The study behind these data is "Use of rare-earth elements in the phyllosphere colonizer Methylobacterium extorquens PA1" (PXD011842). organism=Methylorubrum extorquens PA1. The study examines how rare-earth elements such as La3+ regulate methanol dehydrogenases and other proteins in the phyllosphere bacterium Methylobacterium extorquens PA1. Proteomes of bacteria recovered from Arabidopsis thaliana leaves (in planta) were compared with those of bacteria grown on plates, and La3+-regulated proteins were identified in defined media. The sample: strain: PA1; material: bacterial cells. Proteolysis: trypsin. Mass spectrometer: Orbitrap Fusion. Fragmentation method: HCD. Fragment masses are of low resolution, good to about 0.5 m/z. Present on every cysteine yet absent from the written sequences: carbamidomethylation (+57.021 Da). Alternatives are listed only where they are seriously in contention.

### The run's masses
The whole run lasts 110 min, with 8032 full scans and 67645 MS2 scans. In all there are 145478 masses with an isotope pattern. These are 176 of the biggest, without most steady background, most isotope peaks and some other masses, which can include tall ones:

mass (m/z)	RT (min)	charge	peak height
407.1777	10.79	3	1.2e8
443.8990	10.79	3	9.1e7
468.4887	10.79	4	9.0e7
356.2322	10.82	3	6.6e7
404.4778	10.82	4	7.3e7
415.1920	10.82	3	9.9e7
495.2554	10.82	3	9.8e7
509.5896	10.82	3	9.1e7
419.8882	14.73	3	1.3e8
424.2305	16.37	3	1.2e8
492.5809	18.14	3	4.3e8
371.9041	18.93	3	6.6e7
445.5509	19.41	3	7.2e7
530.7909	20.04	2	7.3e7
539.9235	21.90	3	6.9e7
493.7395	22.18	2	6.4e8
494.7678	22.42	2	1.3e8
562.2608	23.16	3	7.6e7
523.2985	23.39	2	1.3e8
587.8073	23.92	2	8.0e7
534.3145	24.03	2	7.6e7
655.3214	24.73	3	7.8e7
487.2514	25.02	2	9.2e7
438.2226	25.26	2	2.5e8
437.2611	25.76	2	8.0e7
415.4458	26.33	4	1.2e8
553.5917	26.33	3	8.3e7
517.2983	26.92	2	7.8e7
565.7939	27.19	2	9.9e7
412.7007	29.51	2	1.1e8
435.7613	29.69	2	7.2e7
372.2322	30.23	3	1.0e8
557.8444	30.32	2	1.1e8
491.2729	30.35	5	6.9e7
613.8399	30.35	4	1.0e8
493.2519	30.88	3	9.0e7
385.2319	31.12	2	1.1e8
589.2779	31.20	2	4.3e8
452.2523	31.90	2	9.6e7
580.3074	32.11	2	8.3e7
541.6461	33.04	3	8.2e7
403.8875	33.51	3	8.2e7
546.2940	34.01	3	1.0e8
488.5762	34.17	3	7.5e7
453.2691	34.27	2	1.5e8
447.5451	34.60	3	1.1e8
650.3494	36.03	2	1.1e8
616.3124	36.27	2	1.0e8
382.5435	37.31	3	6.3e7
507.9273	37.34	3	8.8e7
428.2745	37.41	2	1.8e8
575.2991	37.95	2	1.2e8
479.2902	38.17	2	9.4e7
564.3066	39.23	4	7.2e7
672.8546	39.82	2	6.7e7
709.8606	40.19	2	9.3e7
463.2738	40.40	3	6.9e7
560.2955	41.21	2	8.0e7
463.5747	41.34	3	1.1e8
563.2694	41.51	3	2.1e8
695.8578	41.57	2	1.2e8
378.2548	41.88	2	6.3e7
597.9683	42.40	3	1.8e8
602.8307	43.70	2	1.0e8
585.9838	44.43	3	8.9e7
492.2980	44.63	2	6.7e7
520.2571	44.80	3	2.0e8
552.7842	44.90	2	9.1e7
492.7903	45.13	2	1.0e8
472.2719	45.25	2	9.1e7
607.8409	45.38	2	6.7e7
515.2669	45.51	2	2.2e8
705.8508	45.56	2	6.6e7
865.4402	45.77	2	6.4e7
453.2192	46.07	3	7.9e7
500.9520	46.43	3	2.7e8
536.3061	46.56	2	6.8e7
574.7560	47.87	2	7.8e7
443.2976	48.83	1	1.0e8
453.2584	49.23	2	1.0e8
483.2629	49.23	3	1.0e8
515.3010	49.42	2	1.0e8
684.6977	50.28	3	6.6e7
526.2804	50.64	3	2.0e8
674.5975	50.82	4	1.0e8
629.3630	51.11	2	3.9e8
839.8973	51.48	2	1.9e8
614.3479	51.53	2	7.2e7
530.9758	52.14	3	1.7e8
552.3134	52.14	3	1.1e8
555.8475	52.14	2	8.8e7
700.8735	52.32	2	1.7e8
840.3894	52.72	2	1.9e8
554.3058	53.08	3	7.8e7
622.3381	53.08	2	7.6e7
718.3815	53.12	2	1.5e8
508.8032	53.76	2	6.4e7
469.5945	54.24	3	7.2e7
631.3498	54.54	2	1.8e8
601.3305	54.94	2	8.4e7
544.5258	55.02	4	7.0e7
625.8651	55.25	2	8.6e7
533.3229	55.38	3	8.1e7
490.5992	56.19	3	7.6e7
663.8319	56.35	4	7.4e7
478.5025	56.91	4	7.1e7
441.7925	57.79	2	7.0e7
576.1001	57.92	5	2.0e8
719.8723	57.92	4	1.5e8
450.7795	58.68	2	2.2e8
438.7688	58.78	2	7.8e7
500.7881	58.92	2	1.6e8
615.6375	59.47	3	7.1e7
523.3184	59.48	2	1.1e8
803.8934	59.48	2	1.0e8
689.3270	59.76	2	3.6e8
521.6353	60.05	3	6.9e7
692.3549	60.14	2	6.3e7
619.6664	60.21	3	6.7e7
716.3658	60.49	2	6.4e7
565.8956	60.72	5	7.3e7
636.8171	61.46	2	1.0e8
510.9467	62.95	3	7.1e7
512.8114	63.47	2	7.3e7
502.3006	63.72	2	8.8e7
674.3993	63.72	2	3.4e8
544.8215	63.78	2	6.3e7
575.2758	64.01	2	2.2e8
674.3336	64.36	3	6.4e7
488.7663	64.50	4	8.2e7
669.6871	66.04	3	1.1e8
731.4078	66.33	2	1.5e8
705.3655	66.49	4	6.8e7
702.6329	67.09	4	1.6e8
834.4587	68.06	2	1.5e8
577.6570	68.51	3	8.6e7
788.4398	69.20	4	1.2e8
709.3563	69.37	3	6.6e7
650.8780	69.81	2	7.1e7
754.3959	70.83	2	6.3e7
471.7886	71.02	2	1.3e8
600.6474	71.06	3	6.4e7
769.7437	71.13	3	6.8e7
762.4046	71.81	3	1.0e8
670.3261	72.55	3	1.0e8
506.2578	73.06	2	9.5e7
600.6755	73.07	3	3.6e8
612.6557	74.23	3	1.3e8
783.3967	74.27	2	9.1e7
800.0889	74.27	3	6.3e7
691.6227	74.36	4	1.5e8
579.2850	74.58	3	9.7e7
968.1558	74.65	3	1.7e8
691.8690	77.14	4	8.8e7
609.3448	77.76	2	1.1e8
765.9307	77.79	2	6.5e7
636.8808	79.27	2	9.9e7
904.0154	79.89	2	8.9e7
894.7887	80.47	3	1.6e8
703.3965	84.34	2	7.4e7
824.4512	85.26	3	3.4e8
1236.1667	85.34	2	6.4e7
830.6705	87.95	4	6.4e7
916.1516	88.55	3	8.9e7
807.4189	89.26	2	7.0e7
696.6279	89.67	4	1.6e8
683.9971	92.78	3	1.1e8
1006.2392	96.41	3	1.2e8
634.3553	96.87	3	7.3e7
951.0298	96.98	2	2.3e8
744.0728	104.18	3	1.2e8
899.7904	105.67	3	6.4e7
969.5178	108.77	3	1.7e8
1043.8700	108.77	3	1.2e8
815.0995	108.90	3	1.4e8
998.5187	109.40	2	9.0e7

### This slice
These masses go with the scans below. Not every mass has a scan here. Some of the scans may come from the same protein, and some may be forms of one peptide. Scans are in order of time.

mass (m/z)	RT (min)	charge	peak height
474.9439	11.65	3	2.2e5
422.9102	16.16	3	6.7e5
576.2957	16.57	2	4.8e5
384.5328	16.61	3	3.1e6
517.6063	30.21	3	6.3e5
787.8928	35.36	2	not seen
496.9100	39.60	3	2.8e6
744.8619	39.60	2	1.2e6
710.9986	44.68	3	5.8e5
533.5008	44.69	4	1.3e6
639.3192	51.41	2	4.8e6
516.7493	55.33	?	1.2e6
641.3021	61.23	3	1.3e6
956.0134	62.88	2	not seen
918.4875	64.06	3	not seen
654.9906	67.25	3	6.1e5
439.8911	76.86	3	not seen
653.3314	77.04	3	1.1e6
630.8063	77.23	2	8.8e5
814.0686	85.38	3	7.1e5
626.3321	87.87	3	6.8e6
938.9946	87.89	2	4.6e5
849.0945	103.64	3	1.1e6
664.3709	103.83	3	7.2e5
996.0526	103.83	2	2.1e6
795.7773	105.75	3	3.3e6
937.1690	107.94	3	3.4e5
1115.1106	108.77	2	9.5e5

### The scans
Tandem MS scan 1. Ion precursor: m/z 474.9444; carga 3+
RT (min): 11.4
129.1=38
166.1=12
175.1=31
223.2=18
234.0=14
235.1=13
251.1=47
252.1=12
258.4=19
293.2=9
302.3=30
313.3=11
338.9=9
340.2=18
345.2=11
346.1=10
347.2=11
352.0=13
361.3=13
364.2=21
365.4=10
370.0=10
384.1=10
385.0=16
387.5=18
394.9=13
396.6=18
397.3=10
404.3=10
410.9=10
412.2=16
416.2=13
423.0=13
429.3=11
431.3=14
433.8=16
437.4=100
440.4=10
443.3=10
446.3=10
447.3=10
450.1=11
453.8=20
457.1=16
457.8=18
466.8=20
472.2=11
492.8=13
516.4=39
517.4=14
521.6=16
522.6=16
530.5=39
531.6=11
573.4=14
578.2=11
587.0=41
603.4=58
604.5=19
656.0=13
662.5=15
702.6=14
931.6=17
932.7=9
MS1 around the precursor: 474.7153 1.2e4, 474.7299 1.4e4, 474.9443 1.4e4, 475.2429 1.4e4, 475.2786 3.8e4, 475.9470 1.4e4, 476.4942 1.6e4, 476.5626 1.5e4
Possible peptides:
  IHLKGGDVSGGVKR (0.99)
From: Transaldolase (tal, A0A1S1P5C4, Methylorubrum extorquens)
Interpreted peaks: y13(3+) or y9(2+) 437.4; y6 603.4; b2 251.1; y12(2+) 587.0; y5 516.4; y11(2+) 530.5; y1 175.1; y6(2+) 302.3; b3 364.2; y6 isotope 604.5; a2 223.2; y10 931.6; y7 702.6; y5 isotope 517.4; b7(2+) 361.3; y7(2+) 352.0; b8(2+) 410.9; y10 isotope 932.7

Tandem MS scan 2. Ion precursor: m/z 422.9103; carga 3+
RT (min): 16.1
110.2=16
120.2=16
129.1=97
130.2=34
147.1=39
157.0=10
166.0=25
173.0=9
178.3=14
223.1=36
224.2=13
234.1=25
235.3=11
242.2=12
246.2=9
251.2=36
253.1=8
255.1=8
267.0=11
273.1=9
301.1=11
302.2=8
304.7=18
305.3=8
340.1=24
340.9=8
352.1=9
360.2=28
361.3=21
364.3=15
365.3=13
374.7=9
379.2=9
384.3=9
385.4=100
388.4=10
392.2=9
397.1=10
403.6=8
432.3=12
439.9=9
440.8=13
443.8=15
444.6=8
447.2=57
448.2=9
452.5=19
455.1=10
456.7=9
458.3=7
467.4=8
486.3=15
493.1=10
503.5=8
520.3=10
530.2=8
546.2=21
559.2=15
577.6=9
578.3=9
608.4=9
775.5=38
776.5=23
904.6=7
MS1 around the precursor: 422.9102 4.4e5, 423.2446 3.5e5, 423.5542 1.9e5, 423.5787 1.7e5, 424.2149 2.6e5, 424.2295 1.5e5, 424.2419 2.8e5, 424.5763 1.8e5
Relative to scan 1, the neutral mass is about 156.10 Da lighter. The peaks in common include that scan's b2 and b3. Moved by the same mass, divided by the ion's charge: scan 1's y5 to 360.2 (y4 here), y6 to 447.2 (y5 here), y7 to 546.2 (y6 here), y10 to 775.5 (y9 here), y11(2+) to 452.5 (y10(2+) here).
Possible peptides:
  IHLKGGDVSGGVK (0.99)
From: Transaldolase (tal, A0A1S1P5C4, Methylorubrum extorquens)
Interpreted peaks: y12(3+) 385.4; y1-18 129.1; y5 447.2; y1 147.1; y9 775.5; b2 251.2; a2 223.1; y4 360.2; y9 isotope 776.5; y6 546.2; y10(2+) 452.5; immonium H 110.2; b3 364.3; y9(2+) 388.4; y12(2+) 577.6; y2 246.2; y5 isotope 448.2

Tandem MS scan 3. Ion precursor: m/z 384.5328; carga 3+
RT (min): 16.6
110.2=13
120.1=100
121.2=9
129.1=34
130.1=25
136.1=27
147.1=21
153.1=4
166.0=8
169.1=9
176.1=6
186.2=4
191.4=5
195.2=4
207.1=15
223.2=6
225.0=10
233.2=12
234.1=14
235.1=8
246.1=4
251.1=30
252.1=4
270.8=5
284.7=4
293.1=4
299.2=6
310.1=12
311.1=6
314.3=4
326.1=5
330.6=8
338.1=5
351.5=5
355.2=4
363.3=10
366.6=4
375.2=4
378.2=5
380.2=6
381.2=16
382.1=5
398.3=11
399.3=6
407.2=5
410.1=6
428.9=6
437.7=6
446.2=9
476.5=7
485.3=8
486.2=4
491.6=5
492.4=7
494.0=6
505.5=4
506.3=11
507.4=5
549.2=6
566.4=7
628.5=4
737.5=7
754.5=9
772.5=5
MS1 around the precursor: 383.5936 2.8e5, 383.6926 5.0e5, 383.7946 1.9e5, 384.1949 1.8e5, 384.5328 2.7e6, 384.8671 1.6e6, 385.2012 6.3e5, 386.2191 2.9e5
Possible peptides:
  FLHSTGQAYK (0.99)
From: Transaldolase (tal, A0A1S1P5C4, Methylorubrum extorquens)
Interpreted peaks: immonium F 120.1; y1-18 129.1; immonium Y 136.1; y1 147.1; y3 381.2; immonium H 110.2; a2 233.2; y2 310.1; b3 398.3; y3-18 363.3; y8(2+) 446.2; y7 754.5; b4 485.3; y5 566.4; b3-18 380.2; y3 isotope 382.1

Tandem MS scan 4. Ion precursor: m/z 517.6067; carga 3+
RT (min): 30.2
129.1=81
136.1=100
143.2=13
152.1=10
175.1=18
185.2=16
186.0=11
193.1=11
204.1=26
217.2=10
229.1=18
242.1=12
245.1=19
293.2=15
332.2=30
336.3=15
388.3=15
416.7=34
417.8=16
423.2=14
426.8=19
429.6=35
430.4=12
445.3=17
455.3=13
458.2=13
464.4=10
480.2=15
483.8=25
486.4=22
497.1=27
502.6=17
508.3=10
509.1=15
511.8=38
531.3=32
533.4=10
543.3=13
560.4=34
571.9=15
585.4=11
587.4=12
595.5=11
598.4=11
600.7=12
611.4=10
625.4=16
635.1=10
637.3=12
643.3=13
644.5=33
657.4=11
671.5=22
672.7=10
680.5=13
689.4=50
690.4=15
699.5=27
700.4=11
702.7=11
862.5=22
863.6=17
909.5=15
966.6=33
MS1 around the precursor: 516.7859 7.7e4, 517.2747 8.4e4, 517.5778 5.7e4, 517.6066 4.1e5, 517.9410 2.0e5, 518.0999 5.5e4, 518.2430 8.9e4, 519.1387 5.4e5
Possible peptides:
  KLDEVGGYEDLKGK (0.99)
From: Transaldolase (tal, A0A1S1P5C4, Methylorubrum extorquens)
Interpreted peaks: immonium Y 136.1; y1-18 129.1; y6 689.4; precursor-18(3+) 511.8; y5 560.4; y9 966.6; y3 332.2; b7 699.5; y2 204.1; y9(2+) 483.8; b4 486.4; b8 862.5; y7(2+) 426.8; y4 445.3; b6-17 625.4; y6 isotope 690.4; y8 909.5; y8(2+) 455.3; b7 isotope 700.4; b5 585.4; y10(2+) 533.4

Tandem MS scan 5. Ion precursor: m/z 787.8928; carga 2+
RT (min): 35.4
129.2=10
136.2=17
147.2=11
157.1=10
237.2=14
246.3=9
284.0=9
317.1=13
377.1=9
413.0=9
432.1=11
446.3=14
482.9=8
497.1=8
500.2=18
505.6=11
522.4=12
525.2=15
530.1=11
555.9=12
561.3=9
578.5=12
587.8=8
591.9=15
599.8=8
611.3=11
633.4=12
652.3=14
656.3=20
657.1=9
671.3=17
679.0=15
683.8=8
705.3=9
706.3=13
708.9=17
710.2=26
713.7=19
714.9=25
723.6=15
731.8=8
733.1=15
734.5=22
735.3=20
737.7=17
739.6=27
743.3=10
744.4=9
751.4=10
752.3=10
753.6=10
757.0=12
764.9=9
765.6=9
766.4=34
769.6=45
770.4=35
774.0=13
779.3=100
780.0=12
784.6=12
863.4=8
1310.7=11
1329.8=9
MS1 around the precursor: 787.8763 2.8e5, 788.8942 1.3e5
Possible peptides:
  (carb)-LTSQADARQDEAVK (0.30)
From: Transaldolase (tal, A0A1S1P5C4, Methylorubrum extorquens), if the peptide is right
Interpreted peaks: precursor-18(2+) 779.3; y6-18 671.3; y4 446.3; y3 or a3 317.1; y1 147.2; a1 or y1-18 129.2; b1 157.1; y2 246.3; y5 561.3; b12 1329.8

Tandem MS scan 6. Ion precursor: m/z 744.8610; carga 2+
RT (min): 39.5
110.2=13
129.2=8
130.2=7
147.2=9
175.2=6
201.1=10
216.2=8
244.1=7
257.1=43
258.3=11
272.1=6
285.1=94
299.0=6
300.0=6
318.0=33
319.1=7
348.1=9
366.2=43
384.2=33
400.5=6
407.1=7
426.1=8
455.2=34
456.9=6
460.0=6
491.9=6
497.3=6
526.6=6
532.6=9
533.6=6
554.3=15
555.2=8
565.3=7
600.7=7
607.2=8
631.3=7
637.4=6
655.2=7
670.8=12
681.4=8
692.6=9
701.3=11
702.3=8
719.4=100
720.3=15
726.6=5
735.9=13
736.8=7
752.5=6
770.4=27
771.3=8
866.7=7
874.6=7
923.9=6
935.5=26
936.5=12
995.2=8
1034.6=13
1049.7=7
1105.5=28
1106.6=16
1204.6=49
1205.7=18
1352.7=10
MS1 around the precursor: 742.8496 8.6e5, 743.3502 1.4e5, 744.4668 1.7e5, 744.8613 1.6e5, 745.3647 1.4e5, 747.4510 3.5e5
Possible peptides:
  HFVAVTDPGSAMEK (0.99)
From: Transaldolase (tal, A0A1S1P5C4, Methylorubrum extorquens)
Interpreted peaks: y7 719.4; b2 285.1; y12 1204.6; b3-18 366.2; a2 257.1; b4 455.2; b3 384.2; y11 1105.5; b7 770.4; y9 935.5; y12 isotope 1205.7; y11 isotope 1106.6; y7 isotope 720.3; b5 554.3; precursor-18(2+) 735.9; y10 1034.6; y9 isotope 936.5; y7-18 701.3; y1 147.2; b12(2+) 607.2; y1-18 129.2; b7 isotope 771.3; y3 407.1; y5 565.3; b6-18 637.4; b7-18 752.5

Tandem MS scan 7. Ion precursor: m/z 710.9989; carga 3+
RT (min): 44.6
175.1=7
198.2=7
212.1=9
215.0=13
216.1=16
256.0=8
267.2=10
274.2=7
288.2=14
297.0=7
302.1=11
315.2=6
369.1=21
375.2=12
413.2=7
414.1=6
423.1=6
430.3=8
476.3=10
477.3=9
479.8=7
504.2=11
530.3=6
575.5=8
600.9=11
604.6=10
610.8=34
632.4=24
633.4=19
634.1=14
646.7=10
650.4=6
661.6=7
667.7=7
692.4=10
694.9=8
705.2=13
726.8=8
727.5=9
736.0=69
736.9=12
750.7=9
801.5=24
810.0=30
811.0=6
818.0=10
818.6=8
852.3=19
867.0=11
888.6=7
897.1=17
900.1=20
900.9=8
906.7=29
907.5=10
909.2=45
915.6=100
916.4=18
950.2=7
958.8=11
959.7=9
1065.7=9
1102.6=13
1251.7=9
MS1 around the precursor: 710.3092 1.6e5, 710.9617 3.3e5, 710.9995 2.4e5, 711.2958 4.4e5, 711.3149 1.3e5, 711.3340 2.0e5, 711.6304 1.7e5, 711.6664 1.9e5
Possible peptides:
  NTVNTMPPATMDAFRDHGR (0.90)
From: Transaldolase (tal, A0A1S1P5C4, Methylorubrum extorquens)
Interpreted peaks: y13(2+) 736.0; y16(2+) 909.2; y14(2+) 801.5; y3 369.1; y16-18(2+) 900.1; y15(2+) 852.3; b2 216.1; b17(3+) 634.1; precursor-18(3+) 705.2; y2-17 or b4(2+) 215.0; y17(2+) 958.8; y13-18(2+) 726.8; y1 175.1; b2-18 198.2; b5 530.3; b3 315.2

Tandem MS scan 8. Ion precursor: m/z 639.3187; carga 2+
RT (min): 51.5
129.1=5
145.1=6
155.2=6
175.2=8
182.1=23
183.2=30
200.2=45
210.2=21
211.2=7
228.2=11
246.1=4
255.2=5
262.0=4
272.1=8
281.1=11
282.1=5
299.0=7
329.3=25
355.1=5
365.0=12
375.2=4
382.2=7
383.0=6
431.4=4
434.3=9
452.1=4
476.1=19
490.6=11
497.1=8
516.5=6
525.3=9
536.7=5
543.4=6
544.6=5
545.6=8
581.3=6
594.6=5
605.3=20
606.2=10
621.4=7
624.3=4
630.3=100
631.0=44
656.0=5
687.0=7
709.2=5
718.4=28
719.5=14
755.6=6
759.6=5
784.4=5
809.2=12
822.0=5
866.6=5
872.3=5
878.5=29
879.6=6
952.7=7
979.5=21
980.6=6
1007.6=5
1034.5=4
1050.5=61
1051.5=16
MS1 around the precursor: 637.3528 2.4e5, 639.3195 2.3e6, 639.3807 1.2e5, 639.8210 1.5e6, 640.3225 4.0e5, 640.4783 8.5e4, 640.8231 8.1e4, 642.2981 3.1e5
Possible peptides:
  QVATCLEFGPR (0.99)
From: Transaldolase (tal, A0A1S1P5C4, Methylorubrum extorquens)
Interpreted peaks: precursor-18(2+) 630.3; y9 1050.5; a2 200.2; y7 878.5; y6 718.4; y3 329.3; y8 979.5; b2-18 210.2; y5 605.3; y4 476.1; y9 isotope 1051.5; y6 isotope 719.5; b2 228.2; b3-18 281.1; y5 isotope 606.2; y2 272.1; y1 175.2; b4-18 382.2; y8 isotope 980.6; y7 isotope 879.6; b7-18 784.4; y2-17 255.2

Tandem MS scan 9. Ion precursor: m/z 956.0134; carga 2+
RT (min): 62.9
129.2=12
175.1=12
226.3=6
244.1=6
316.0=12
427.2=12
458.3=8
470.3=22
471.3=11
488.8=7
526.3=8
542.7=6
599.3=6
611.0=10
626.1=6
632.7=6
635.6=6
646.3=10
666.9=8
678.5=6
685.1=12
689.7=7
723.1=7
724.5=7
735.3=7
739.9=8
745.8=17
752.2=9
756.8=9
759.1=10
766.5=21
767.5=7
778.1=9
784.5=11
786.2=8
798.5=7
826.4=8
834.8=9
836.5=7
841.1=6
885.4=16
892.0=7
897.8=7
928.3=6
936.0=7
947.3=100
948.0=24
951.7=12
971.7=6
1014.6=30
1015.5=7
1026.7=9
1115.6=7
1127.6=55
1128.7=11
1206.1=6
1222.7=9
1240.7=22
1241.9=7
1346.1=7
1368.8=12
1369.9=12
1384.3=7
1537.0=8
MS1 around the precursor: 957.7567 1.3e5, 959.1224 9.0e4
Possible peptides:
  QDEAVKILESEAQPVVR (0.99)
From: Transaldolase (tal, A0A1S1P5C4, Methylorubrum extorquens)
Interpreted peaks: precursor-18(2+) 947.3; y10 1127.6; y9 1014.6; y11 1240.7; y4 470.3; b7-18 766.5; y8 885.4; y12 isotope 1369.9; y12(2+) 685.1; y12 1368.8; y1 175.1; b4-17 427.2; b7 784.5; y10 isotope 1128.7; b9 1026.7; y11-18 1222.7; y15(2+) 834.8; b5-17 526.3; y16(2+) 892.0; y9 isotope 1015.5; y7 798.5; b2 244.1

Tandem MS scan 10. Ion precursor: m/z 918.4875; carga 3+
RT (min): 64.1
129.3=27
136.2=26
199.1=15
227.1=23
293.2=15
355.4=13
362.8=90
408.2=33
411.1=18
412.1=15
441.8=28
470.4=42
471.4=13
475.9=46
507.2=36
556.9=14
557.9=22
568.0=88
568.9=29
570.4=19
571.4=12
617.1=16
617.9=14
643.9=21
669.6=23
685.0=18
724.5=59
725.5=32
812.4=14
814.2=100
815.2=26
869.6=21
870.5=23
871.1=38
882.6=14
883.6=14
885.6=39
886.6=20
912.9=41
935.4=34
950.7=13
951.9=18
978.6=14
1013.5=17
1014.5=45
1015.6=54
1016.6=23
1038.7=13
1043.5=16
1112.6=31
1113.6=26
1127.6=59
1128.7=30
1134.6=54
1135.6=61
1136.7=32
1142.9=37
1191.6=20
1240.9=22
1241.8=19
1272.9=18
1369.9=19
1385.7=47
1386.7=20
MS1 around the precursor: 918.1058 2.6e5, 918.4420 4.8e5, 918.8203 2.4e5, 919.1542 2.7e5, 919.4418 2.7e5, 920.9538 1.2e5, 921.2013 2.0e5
Relative to scan 9, the neutral mass is about 842.43 Da heavier. Shared peaks include scan 9's y4, y8, y9 and y10.
Possible peptides:
  LTSQADARQDEAVKILESEAQPVVR (0.90)
From: Transaldolase (tal, A0A1S1P5C4, Methylorubrum extorquens)
Interpreted peaks: b15(2+) 814.2; y10 1127.6; b13 1385.7; y9 1014.5; y4 470.4; precursor-18(3+) 912.9; y8 885.6; b21(2+) 1142.9; b17(2+) 935.4; y10 isotope 1128.7; y6 669.6; b16(2+) 870.5; b23(2+) 1240.9; b12(2+) 643.9; b13 isotope 1386.7; y8 isotope 886.6; b18(2+) 978.6; y15(3+) 556.9; y4 isotope 471.4

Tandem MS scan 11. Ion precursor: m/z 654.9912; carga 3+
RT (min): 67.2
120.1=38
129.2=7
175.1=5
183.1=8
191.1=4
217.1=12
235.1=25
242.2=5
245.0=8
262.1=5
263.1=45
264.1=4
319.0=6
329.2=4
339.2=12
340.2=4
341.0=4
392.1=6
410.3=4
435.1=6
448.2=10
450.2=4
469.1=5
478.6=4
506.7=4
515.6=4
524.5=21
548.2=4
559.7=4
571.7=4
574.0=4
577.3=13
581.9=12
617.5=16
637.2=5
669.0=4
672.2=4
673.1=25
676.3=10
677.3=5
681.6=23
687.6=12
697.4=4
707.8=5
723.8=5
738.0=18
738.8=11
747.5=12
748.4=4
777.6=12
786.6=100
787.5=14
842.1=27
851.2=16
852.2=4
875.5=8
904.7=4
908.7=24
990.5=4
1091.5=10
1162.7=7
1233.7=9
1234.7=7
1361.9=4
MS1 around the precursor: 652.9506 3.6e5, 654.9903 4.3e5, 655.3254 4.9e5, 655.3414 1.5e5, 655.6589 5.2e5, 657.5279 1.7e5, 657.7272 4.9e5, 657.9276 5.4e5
Possible peptides:
  FDEPLQAATDKAVESWR (0.99)
From: Transaldolase (tal, A0A1S1P5C4, Methylorubrum extorquens)
Interpreted peaks: y14(2+) 786.6; b2 263.1; immonium F 120.1; y15-18(2+) 842.1; a2 235.1; y16(2+) 908.7; y12(2+) 681.6; y13(2+) 738.0; y11(2+) 617.5; y15(2+) 851.2; y4 577.3; y14-18(2+) 777.6; y5(2+) 339.2; y6 747.5; y10(2+) 581.9; y3 448.2; y5 676.3; y9 1091.5; y11 1233.7; y7 875.5; y10 1162.7; y11 isotope 1234.7; b3 392.1; y5 isotope 677.3; y1 175.1; y6 isotope 748.4; y8 990.5

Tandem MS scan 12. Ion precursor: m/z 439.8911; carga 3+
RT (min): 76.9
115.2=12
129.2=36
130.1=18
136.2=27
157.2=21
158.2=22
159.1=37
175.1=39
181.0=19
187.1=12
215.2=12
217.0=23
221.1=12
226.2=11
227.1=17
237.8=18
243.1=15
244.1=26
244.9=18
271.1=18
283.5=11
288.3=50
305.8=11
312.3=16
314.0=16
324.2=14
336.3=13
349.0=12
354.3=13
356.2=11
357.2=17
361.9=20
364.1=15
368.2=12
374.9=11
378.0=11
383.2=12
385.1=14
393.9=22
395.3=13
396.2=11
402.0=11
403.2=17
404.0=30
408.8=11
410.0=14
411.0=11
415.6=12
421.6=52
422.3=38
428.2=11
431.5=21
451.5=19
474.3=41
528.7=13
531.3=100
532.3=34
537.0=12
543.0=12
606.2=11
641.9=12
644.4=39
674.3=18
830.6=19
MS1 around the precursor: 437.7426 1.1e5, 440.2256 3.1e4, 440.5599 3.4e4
Possible peptides:
  DEDKWLGWLR (0.99)
From: Transaldolase (tal, A0A1S1P5C4, Methylorubrum extorquens)
Interpreted peaks: y4 531.3; y2 288.3; y3 474.3; y1 175.1; y5 644.4; immonium W 159.1; y4 isotope 532.3; y6 830.6; b5 674.3; y3(2+) 237.8; b2-18 227.1

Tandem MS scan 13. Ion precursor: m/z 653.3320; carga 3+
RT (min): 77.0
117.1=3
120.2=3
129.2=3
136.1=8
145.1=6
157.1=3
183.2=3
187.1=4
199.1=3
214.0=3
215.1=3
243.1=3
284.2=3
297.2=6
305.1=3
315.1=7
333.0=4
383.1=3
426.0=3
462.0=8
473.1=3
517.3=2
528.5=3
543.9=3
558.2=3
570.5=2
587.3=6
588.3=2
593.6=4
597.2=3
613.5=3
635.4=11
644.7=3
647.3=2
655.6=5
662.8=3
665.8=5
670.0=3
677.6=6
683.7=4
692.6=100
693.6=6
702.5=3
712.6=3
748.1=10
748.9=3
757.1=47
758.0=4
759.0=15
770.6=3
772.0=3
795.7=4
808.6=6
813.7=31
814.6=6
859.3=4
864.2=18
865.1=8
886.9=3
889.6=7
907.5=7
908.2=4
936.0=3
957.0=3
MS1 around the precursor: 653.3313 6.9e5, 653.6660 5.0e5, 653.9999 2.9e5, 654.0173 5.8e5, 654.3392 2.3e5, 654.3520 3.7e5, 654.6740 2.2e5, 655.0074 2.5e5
Possible peptides:
  SGSTLEPNVFRDYFLGR (0.99)
From: Transaldolase (tal, A0A1S1P5C4, Methylorubrum extorquens)
Interpreted peaks: y11(2+) 692.6; y12(2+) 757.1; y13(2+) 813.7; y14(2+) or b15(2+) 864.2; y12-18(2+) 748.1; immonium Y 136.1; b4-18 315.1; y15(2+) 907.5; b2 145.1; immonium F 120.2; y16(2+) 936.0

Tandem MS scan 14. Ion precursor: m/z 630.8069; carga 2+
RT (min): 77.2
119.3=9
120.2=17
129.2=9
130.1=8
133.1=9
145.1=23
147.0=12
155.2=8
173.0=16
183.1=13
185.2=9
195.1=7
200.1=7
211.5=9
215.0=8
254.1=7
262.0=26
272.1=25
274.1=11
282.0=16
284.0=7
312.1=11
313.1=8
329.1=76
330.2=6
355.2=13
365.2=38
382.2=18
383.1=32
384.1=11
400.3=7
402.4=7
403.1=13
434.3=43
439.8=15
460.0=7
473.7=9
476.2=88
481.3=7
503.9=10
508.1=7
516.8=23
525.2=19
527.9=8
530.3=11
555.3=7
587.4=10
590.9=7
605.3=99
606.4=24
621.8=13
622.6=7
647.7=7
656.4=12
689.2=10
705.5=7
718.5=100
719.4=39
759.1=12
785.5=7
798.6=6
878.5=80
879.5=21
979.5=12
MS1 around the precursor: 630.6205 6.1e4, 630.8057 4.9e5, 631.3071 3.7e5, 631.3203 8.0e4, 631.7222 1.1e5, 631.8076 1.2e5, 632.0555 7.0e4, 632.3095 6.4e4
Compared with scan 8, this peptide measures about 17.02 Da lighter. The peaks in common include that scan's y2, y3, y4, y5, y6, y7 and y8.
Possible peptides:
  (pyro)-QVATCLEFGPR (0.99)
From: Transaldolase (tal, A0A1S1P5C4, Methylorubrum extorquens)
Interpreted peaks: y6 718.5; y5 605.3; y4 476.2; y7 878.5; y3 329.1; y6 isotope 719.4; b4-18 365.2; b4 383.1; y2 272.1; y5 isotope 606.4; y7 isotope 879.5; b5-18 525.2; immonium F 120.2; b3 282.0; y7(2+) 439.8; a4 355.2; precursor-18(2+) 621.8; a2 183.1; b6 656.4; y8 979.5; y3-17 312.1; b4 isotope 384.1; b7 785.5

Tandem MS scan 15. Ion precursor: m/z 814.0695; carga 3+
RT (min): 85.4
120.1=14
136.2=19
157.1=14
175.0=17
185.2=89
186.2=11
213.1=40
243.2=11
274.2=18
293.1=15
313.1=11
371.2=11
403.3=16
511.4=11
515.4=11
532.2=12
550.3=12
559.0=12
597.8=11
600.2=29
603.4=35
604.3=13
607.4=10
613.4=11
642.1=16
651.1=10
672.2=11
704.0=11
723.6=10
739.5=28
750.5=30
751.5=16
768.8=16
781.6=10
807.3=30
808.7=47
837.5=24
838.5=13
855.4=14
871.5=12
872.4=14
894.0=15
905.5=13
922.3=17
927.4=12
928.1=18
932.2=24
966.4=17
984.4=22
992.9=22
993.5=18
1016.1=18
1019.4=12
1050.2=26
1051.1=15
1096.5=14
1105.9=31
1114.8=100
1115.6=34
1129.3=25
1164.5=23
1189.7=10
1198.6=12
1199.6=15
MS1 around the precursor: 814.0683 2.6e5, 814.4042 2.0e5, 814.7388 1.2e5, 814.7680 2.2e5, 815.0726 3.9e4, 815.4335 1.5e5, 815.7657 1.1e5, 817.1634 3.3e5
Possible peptides:
  IVEDELERVDLYESFAEEVR (0.99)
From: Transaldolase (tal, A0A1S1P5C4, Methylorubrum extorquens)
Interpreted peaks: y18(2+) 1114.8; a2 185.2; b2 213.1; y5 603.4; y6 750.5; y13(2+) 807.3; b10(2+) 600.2; y17(2+) 1050.2; y9 1129.3; y7 837.5; y19(2+) 1164.5; y16(2+) 992.9; b8 984.4; immonium Y 136.2; y2 274.2; y15(2+) 928.1; y8 966.4; y1 175.0; y3 403.3; y6 isotope 751.5; immonium F 120.1; y1-18 157.1; y5 isotope 604.3; y7 isotope 838.5; y14(2+) 871.5; y4 532.2; b10 1198.6; b17(2+) 1019.4

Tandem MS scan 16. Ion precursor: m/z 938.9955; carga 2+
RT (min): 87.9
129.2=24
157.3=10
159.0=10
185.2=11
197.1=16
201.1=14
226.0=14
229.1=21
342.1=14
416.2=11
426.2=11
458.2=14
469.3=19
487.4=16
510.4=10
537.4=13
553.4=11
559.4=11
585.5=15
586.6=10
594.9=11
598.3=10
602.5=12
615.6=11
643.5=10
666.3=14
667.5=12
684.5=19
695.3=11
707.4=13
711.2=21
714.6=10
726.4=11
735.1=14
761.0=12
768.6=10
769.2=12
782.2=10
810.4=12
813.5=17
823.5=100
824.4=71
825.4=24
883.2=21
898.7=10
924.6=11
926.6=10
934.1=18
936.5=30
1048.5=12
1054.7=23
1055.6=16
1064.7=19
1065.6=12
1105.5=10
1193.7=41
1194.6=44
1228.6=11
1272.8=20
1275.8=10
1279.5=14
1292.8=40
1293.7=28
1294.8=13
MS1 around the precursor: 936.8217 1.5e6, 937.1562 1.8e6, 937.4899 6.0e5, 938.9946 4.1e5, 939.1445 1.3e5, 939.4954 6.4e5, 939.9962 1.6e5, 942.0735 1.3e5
Possible peptides:
  IDLDKVEQLPQEFFR (0.99)
From: Transaldolase (tal, A0A1S1P5C4, Methylorubrum extorquens)
Interpreted peaks: y6 823.5; y9 1193.7; y10 1292.8; y7 936.5; y10 isotope 1293.7; b9 1054.7; b2 229.1; y11(2+) 711.2; y8 1064.7; y3 469.3; b6 684.5; b7 813.5; b9 isotope 1055.6; b5 585.5; b6-18 666.3; a2 201.1; b3 342.1; y8 isotope 1065.6; y5 726.4; y12(2+) 768.6; y4 598.3; y10-17 1275.8

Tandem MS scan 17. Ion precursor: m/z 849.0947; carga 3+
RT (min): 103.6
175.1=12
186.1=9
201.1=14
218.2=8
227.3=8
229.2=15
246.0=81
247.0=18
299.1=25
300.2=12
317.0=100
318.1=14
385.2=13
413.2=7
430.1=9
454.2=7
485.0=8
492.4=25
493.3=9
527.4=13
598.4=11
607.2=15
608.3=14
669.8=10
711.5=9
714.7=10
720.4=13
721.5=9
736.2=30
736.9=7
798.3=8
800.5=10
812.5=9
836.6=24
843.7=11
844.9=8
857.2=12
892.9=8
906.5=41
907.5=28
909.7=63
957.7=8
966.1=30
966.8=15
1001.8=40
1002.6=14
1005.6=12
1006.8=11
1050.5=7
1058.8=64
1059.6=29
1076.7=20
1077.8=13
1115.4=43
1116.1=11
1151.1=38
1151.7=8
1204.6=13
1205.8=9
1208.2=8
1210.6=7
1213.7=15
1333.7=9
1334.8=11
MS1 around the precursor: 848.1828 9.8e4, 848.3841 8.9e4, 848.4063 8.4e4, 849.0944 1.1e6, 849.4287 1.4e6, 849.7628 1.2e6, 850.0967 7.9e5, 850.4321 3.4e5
Possible peptides:
  MNALNALFAEHEQAVWLDFVAR (0.98)
From: Transaldolase (tal, A0A1S1P5C4, Methylorubrum extorquens)
Interpreted peaks: b3 317.0; y2 or b2 246.0; y18(2+) 1058.8; y15(2+) 909.7; y19(2+) 1115.4; y7 906.5; y17(2+) 1001.8; y16(2+) 966.1; y12(2+) 736.2; y7 isotope 907.5; b3-18 299.1; y4 492.4; y9 1076.7; y2-17 or b2-17 229.2; y5 607.2; y10 1204.6; y6 720.4; y9 isotope 1077.8; y1 175.1; y8 1005.6; y13(2+) 800.5; b4 430.1; y10 isotope 1205.8; y11 1333.7; y4 isotope 493.3; y12-18(3+) 485.0; a2 218.2; y7(2+) 454.2; b4-17 413.2

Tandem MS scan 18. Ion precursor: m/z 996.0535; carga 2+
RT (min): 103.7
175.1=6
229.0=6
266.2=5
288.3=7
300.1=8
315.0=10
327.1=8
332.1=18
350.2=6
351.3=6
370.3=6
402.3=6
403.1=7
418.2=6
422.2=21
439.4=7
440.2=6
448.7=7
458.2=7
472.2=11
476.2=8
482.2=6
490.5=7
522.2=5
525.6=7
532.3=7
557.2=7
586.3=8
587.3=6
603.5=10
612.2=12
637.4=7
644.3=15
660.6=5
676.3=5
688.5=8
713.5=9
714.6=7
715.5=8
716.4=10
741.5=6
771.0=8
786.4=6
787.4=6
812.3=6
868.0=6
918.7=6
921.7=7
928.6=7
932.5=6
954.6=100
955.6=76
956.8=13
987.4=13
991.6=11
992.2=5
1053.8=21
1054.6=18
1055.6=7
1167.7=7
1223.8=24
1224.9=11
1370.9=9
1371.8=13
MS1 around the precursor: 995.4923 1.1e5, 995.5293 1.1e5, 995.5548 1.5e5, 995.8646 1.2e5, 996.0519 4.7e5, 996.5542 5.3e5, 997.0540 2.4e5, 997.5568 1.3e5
Possible peptides:
  YSVLSAFGLVPAAAAGVEIR (0.99)
From: Transaldolase (tal, A0A1S1P5C4, Methylorubrum extorquens)
Interpreted peaks: y10 954.6; y10 isotope 955.6; y13 1223.8; y11 1053.8; b3-18 332.1; y11 isotope 1054.6; y6 644.3; precursor-18(2+) 987.4; y13 isotope 1224.9; b6-18 or y13-18(2+) 603.5; y14 1370.9; y7 715.5; y2 288.3; b5-18 532.3; b3 350.2; y8 786.4; y1 175.1

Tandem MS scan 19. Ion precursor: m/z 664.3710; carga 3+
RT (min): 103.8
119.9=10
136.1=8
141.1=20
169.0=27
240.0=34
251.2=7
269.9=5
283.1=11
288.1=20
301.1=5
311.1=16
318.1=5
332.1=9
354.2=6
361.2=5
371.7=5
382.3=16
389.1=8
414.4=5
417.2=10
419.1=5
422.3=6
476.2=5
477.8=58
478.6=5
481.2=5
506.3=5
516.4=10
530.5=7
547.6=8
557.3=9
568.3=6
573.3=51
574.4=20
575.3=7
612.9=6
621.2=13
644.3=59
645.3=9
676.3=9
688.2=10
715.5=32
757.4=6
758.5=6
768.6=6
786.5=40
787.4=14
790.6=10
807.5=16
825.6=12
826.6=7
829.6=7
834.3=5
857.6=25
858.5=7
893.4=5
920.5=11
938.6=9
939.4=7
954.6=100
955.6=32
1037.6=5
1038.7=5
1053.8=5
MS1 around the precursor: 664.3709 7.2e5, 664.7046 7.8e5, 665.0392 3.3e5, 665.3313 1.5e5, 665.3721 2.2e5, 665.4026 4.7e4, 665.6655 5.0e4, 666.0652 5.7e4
Same neutral mass as scan 18, in a different charge state and at about the same time. Shared peaks include that scan's y2, y6, y7, y8, y10 and y11.
Possible peptides:
  YSVLSAFGLVPAAAAGVEIR (0.99)
From: Transaldolase (tal, A0A1S1P5C4, Methylorubrum extorquens)
Interpreted peaks: y10 954.6; y6 644.3; y10(2+) 477.8; y5 573.3; y8 786.5; y7 715.5; y10 isotope 955.6; y9 857.6; y2 288.1; y5 isotope 574.4; b8-18 807.5; y8 isotope 787.4; b6 621.2; b8 825.6; b9-18 920.5; y4 516.4; y3 417.2; immonium F 119.9; y6 isotope 645.3; b9 938.6; b3-18 332.1; b2 251.2; y9 isotope 858.5; b8 isotope 826.6; b9 isotope 939.4; y11 1053.8; b10 1037.6

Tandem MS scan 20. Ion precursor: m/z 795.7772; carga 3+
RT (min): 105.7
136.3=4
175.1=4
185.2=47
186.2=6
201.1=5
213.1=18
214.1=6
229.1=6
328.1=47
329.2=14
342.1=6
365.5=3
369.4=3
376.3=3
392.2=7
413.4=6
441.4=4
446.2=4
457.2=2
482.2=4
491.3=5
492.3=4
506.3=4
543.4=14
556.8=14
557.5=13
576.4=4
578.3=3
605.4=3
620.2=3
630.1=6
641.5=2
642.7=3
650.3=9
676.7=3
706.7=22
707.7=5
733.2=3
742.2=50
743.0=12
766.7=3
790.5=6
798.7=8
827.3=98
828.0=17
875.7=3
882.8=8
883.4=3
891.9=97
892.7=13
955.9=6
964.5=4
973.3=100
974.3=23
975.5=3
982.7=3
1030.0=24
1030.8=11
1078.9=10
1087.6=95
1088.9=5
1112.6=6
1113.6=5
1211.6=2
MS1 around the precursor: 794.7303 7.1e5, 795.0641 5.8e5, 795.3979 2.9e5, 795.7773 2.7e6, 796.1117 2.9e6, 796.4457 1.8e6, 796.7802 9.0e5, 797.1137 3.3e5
Possible peptides:
  VIDLYEGLAIADIQAAADVLRR (0.99)
From: Transaldolase (tal, A0A1S1P5C4, Methylorubrum extorquens)
Interpreted peaks: y18(2+) 973.3; y16(2+) 827.3; y17(2+) 891.9; y14(2+) 742.2; b3 328.1; a2 185.2; y19(2+) 1030.0; y13(2+) 706.7; b2 213.1; y4 543.4; y10(2+) 556.8; y12(2+) 650.3; y15(2+) 798.7; y10 1112.6; y10 isotope 1113.6; y1 175.1; b4 441.4; b6 733.2

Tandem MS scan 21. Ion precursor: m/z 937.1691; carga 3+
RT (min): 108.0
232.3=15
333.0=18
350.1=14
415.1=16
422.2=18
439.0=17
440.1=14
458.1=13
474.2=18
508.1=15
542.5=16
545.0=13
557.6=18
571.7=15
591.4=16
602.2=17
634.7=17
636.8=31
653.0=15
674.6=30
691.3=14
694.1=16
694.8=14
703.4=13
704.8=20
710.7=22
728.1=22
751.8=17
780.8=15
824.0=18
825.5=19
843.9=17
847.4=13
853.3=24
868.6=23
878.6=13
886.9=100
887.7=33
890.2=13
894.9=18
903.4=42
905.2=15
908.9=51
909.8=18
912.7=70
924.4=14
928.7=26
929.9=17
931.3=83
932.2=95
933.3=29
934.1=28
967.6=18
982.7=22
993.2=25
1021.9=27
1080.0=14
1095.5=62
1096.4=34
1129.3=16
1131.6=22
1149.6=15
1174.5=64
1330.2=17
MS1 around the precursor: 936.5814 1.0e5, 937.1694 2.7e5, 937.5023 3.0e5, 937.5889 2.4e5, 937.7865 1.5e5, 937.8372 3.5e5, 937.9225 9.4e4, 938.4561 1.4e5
Possible peptides:
  YSVLSAFGLVPAAAAGVEIREFLDSAR (0.65)
From: Transaldolase (tal, A0A1S1P5C4, Methylorubrum extorquens), if the peptide is right
Interpreted peaks: y17(2+) 886.9; precursor-18(3+) 931.3; y23(2+) 1174.5; y21(2+) 1095.5; b19(2+) 908.9; b14(2+) 674.6; y20(2+) 1021.9; y19(2+) 993.2; b8 825.5; y3 333.0; b3 350.1; y6-17 691.3

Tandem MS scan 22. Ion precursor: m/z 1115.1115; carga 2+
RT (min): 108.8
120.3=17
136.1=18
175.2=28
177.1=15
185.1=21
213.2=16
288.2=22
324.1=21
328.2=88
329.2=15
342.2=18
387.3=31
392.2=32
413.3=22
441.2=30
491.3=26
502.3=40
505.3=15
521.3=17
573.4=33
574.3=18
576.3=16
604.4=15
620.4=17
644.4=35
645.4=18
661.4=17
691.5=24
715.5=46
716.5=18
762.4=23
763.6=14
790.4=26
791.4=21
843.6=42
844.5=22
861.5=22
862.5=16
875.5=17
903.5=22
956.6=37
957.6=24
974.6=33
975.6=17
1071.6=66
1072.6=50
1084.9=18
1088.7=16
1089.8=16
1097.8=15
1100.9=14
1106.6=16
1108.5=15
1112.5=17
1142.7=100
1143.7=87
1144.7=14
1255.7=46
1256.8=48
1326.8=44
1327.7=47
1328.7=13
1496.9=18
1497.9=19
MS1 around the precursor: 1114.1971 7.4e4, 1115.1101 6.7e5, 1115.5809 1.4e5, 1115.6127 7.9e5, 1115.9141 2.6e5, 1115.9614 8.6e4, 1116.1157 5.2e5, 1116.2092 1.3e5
Compared with scan 20, this peptide measures about 156.10 Da lighter. The peaks in common include scan 20's b2, b3, b4 and y1. Moved by the same mass: scan 20's y4 to 387.3 (y3 here), y10 to 956.6 (y9 here).
Possible peptides:
  VIDLYEGLAIADIQAAADVLR (0.99)
From: Transaldolase (tal, A0A1S1P5C4, Methylorubrum extorquens)
Interpreted peaks: y11 1142.7; b3 328.2; y11 isotope 1143.7; y10 1071.6; y10 isotope 1072.6; y12 1255.7; y7 715.5; y13 1326.8; y8 843.6; y4 502.3; y9 956.6; y6 644.4; y5 573.4; b9 974.6; y3 387.3; b4 441.2; y1 175.2; b7 790.4; y9 isotope 957.6; a7 762.4; a4 413.3; b8 903.5; y8 isotope 844.5; y2 288.2; a2 185.1; y15 1496.9; y6 isotope 645.4; y7 isotope 716.5; immonium Y 136.1; b9 isotope 975.6; a8 875.5; a5 576.3; b2 213.2; b5 604.4

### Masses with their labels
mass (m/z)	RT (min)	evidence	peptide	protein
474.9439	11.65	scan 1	IHLKGGDVSGGVKR	tal
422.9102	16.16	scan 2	IHLKGGDVSGGVK	tal
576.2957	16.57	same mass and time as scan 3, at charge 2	FLHSTGQAYK	tal
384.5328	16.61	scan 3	FLHSTGQAYK	tal
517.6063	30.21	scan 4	KLDEVGGYEDLKGK	tal
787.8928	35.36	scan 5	(carb)-LTSQADARQDEAVK (only a guess)	tal, if the peptide is right
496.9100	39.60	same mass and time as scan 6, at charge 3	HFVAVTDPGSAMEK	tal
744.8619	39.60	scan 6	HFVAVTDPGSAMEK	tal
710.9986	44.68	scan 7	NTVNTMPPATMDAFRDHGR	tal
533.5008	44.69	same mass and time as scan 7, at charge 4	NTVNTMPPATMDAFRDHGR	tal
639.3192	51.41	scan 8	QVATCLEFGPR	tal
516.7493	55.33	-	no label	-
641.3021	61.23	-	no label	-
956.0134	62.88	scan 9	QDEAVKILESEAQPVVR	tal
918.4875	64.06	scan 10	LTSQADARQDEAVKILESEAQPVVR	tal
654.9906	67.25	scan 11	FDEPLQAATDKAVESWR	tal
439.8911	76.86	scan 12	DEDKWLGWLR	tal
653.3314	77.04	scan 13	SGSTLEPNVFRDYFLGR	tal
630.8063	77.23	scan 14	(pyro)-QVATCLEFGPR	tal
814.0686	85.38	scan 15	IVEDELERVDLYESFAEEVR	tal
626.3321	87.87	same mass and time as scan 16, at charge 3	IDLDKVEQLPQEFFR	tal
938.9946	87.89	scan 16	IDLDKVEQLPQEFFR	tal
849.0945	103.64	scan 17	MNALNALFAEHEQAVWLDFVAR	tal
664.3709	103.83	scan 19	YSVLSAFGLVPAAAAGVEIR	tal
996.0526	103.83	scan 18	YSVLSAFGLVPAAAAGVEIR	tal
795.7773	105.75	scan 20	VIDLYEGLAIADIQAAADVLRR	tal
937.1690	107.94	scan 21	YSVLSAFGLVPAAAAGVEIREFLDSAR (uncertain)	tal, if the peptide is right
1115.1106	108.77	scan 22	VIDLYEGLAIADIQAAADVLR	tal

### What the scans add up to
- Scans 1, 2, 3, 4, 6, 7, 8, 9, 10, 11, 12, 13, 14, 15, 16, 17, 18, 19, 20 and 22: 18 peptides of Transaldolase (tal, A0A1S1P5C4, Methylorubrum extorquens). These scans cover residues 1-22, 74-95, 215-228, 288-306, 377-393, 413-442, 508-524, 537-550, 571-590, 688-727, 844-864 and 917-930 of its 941 residues. Scans 5 and 21 may belong here too.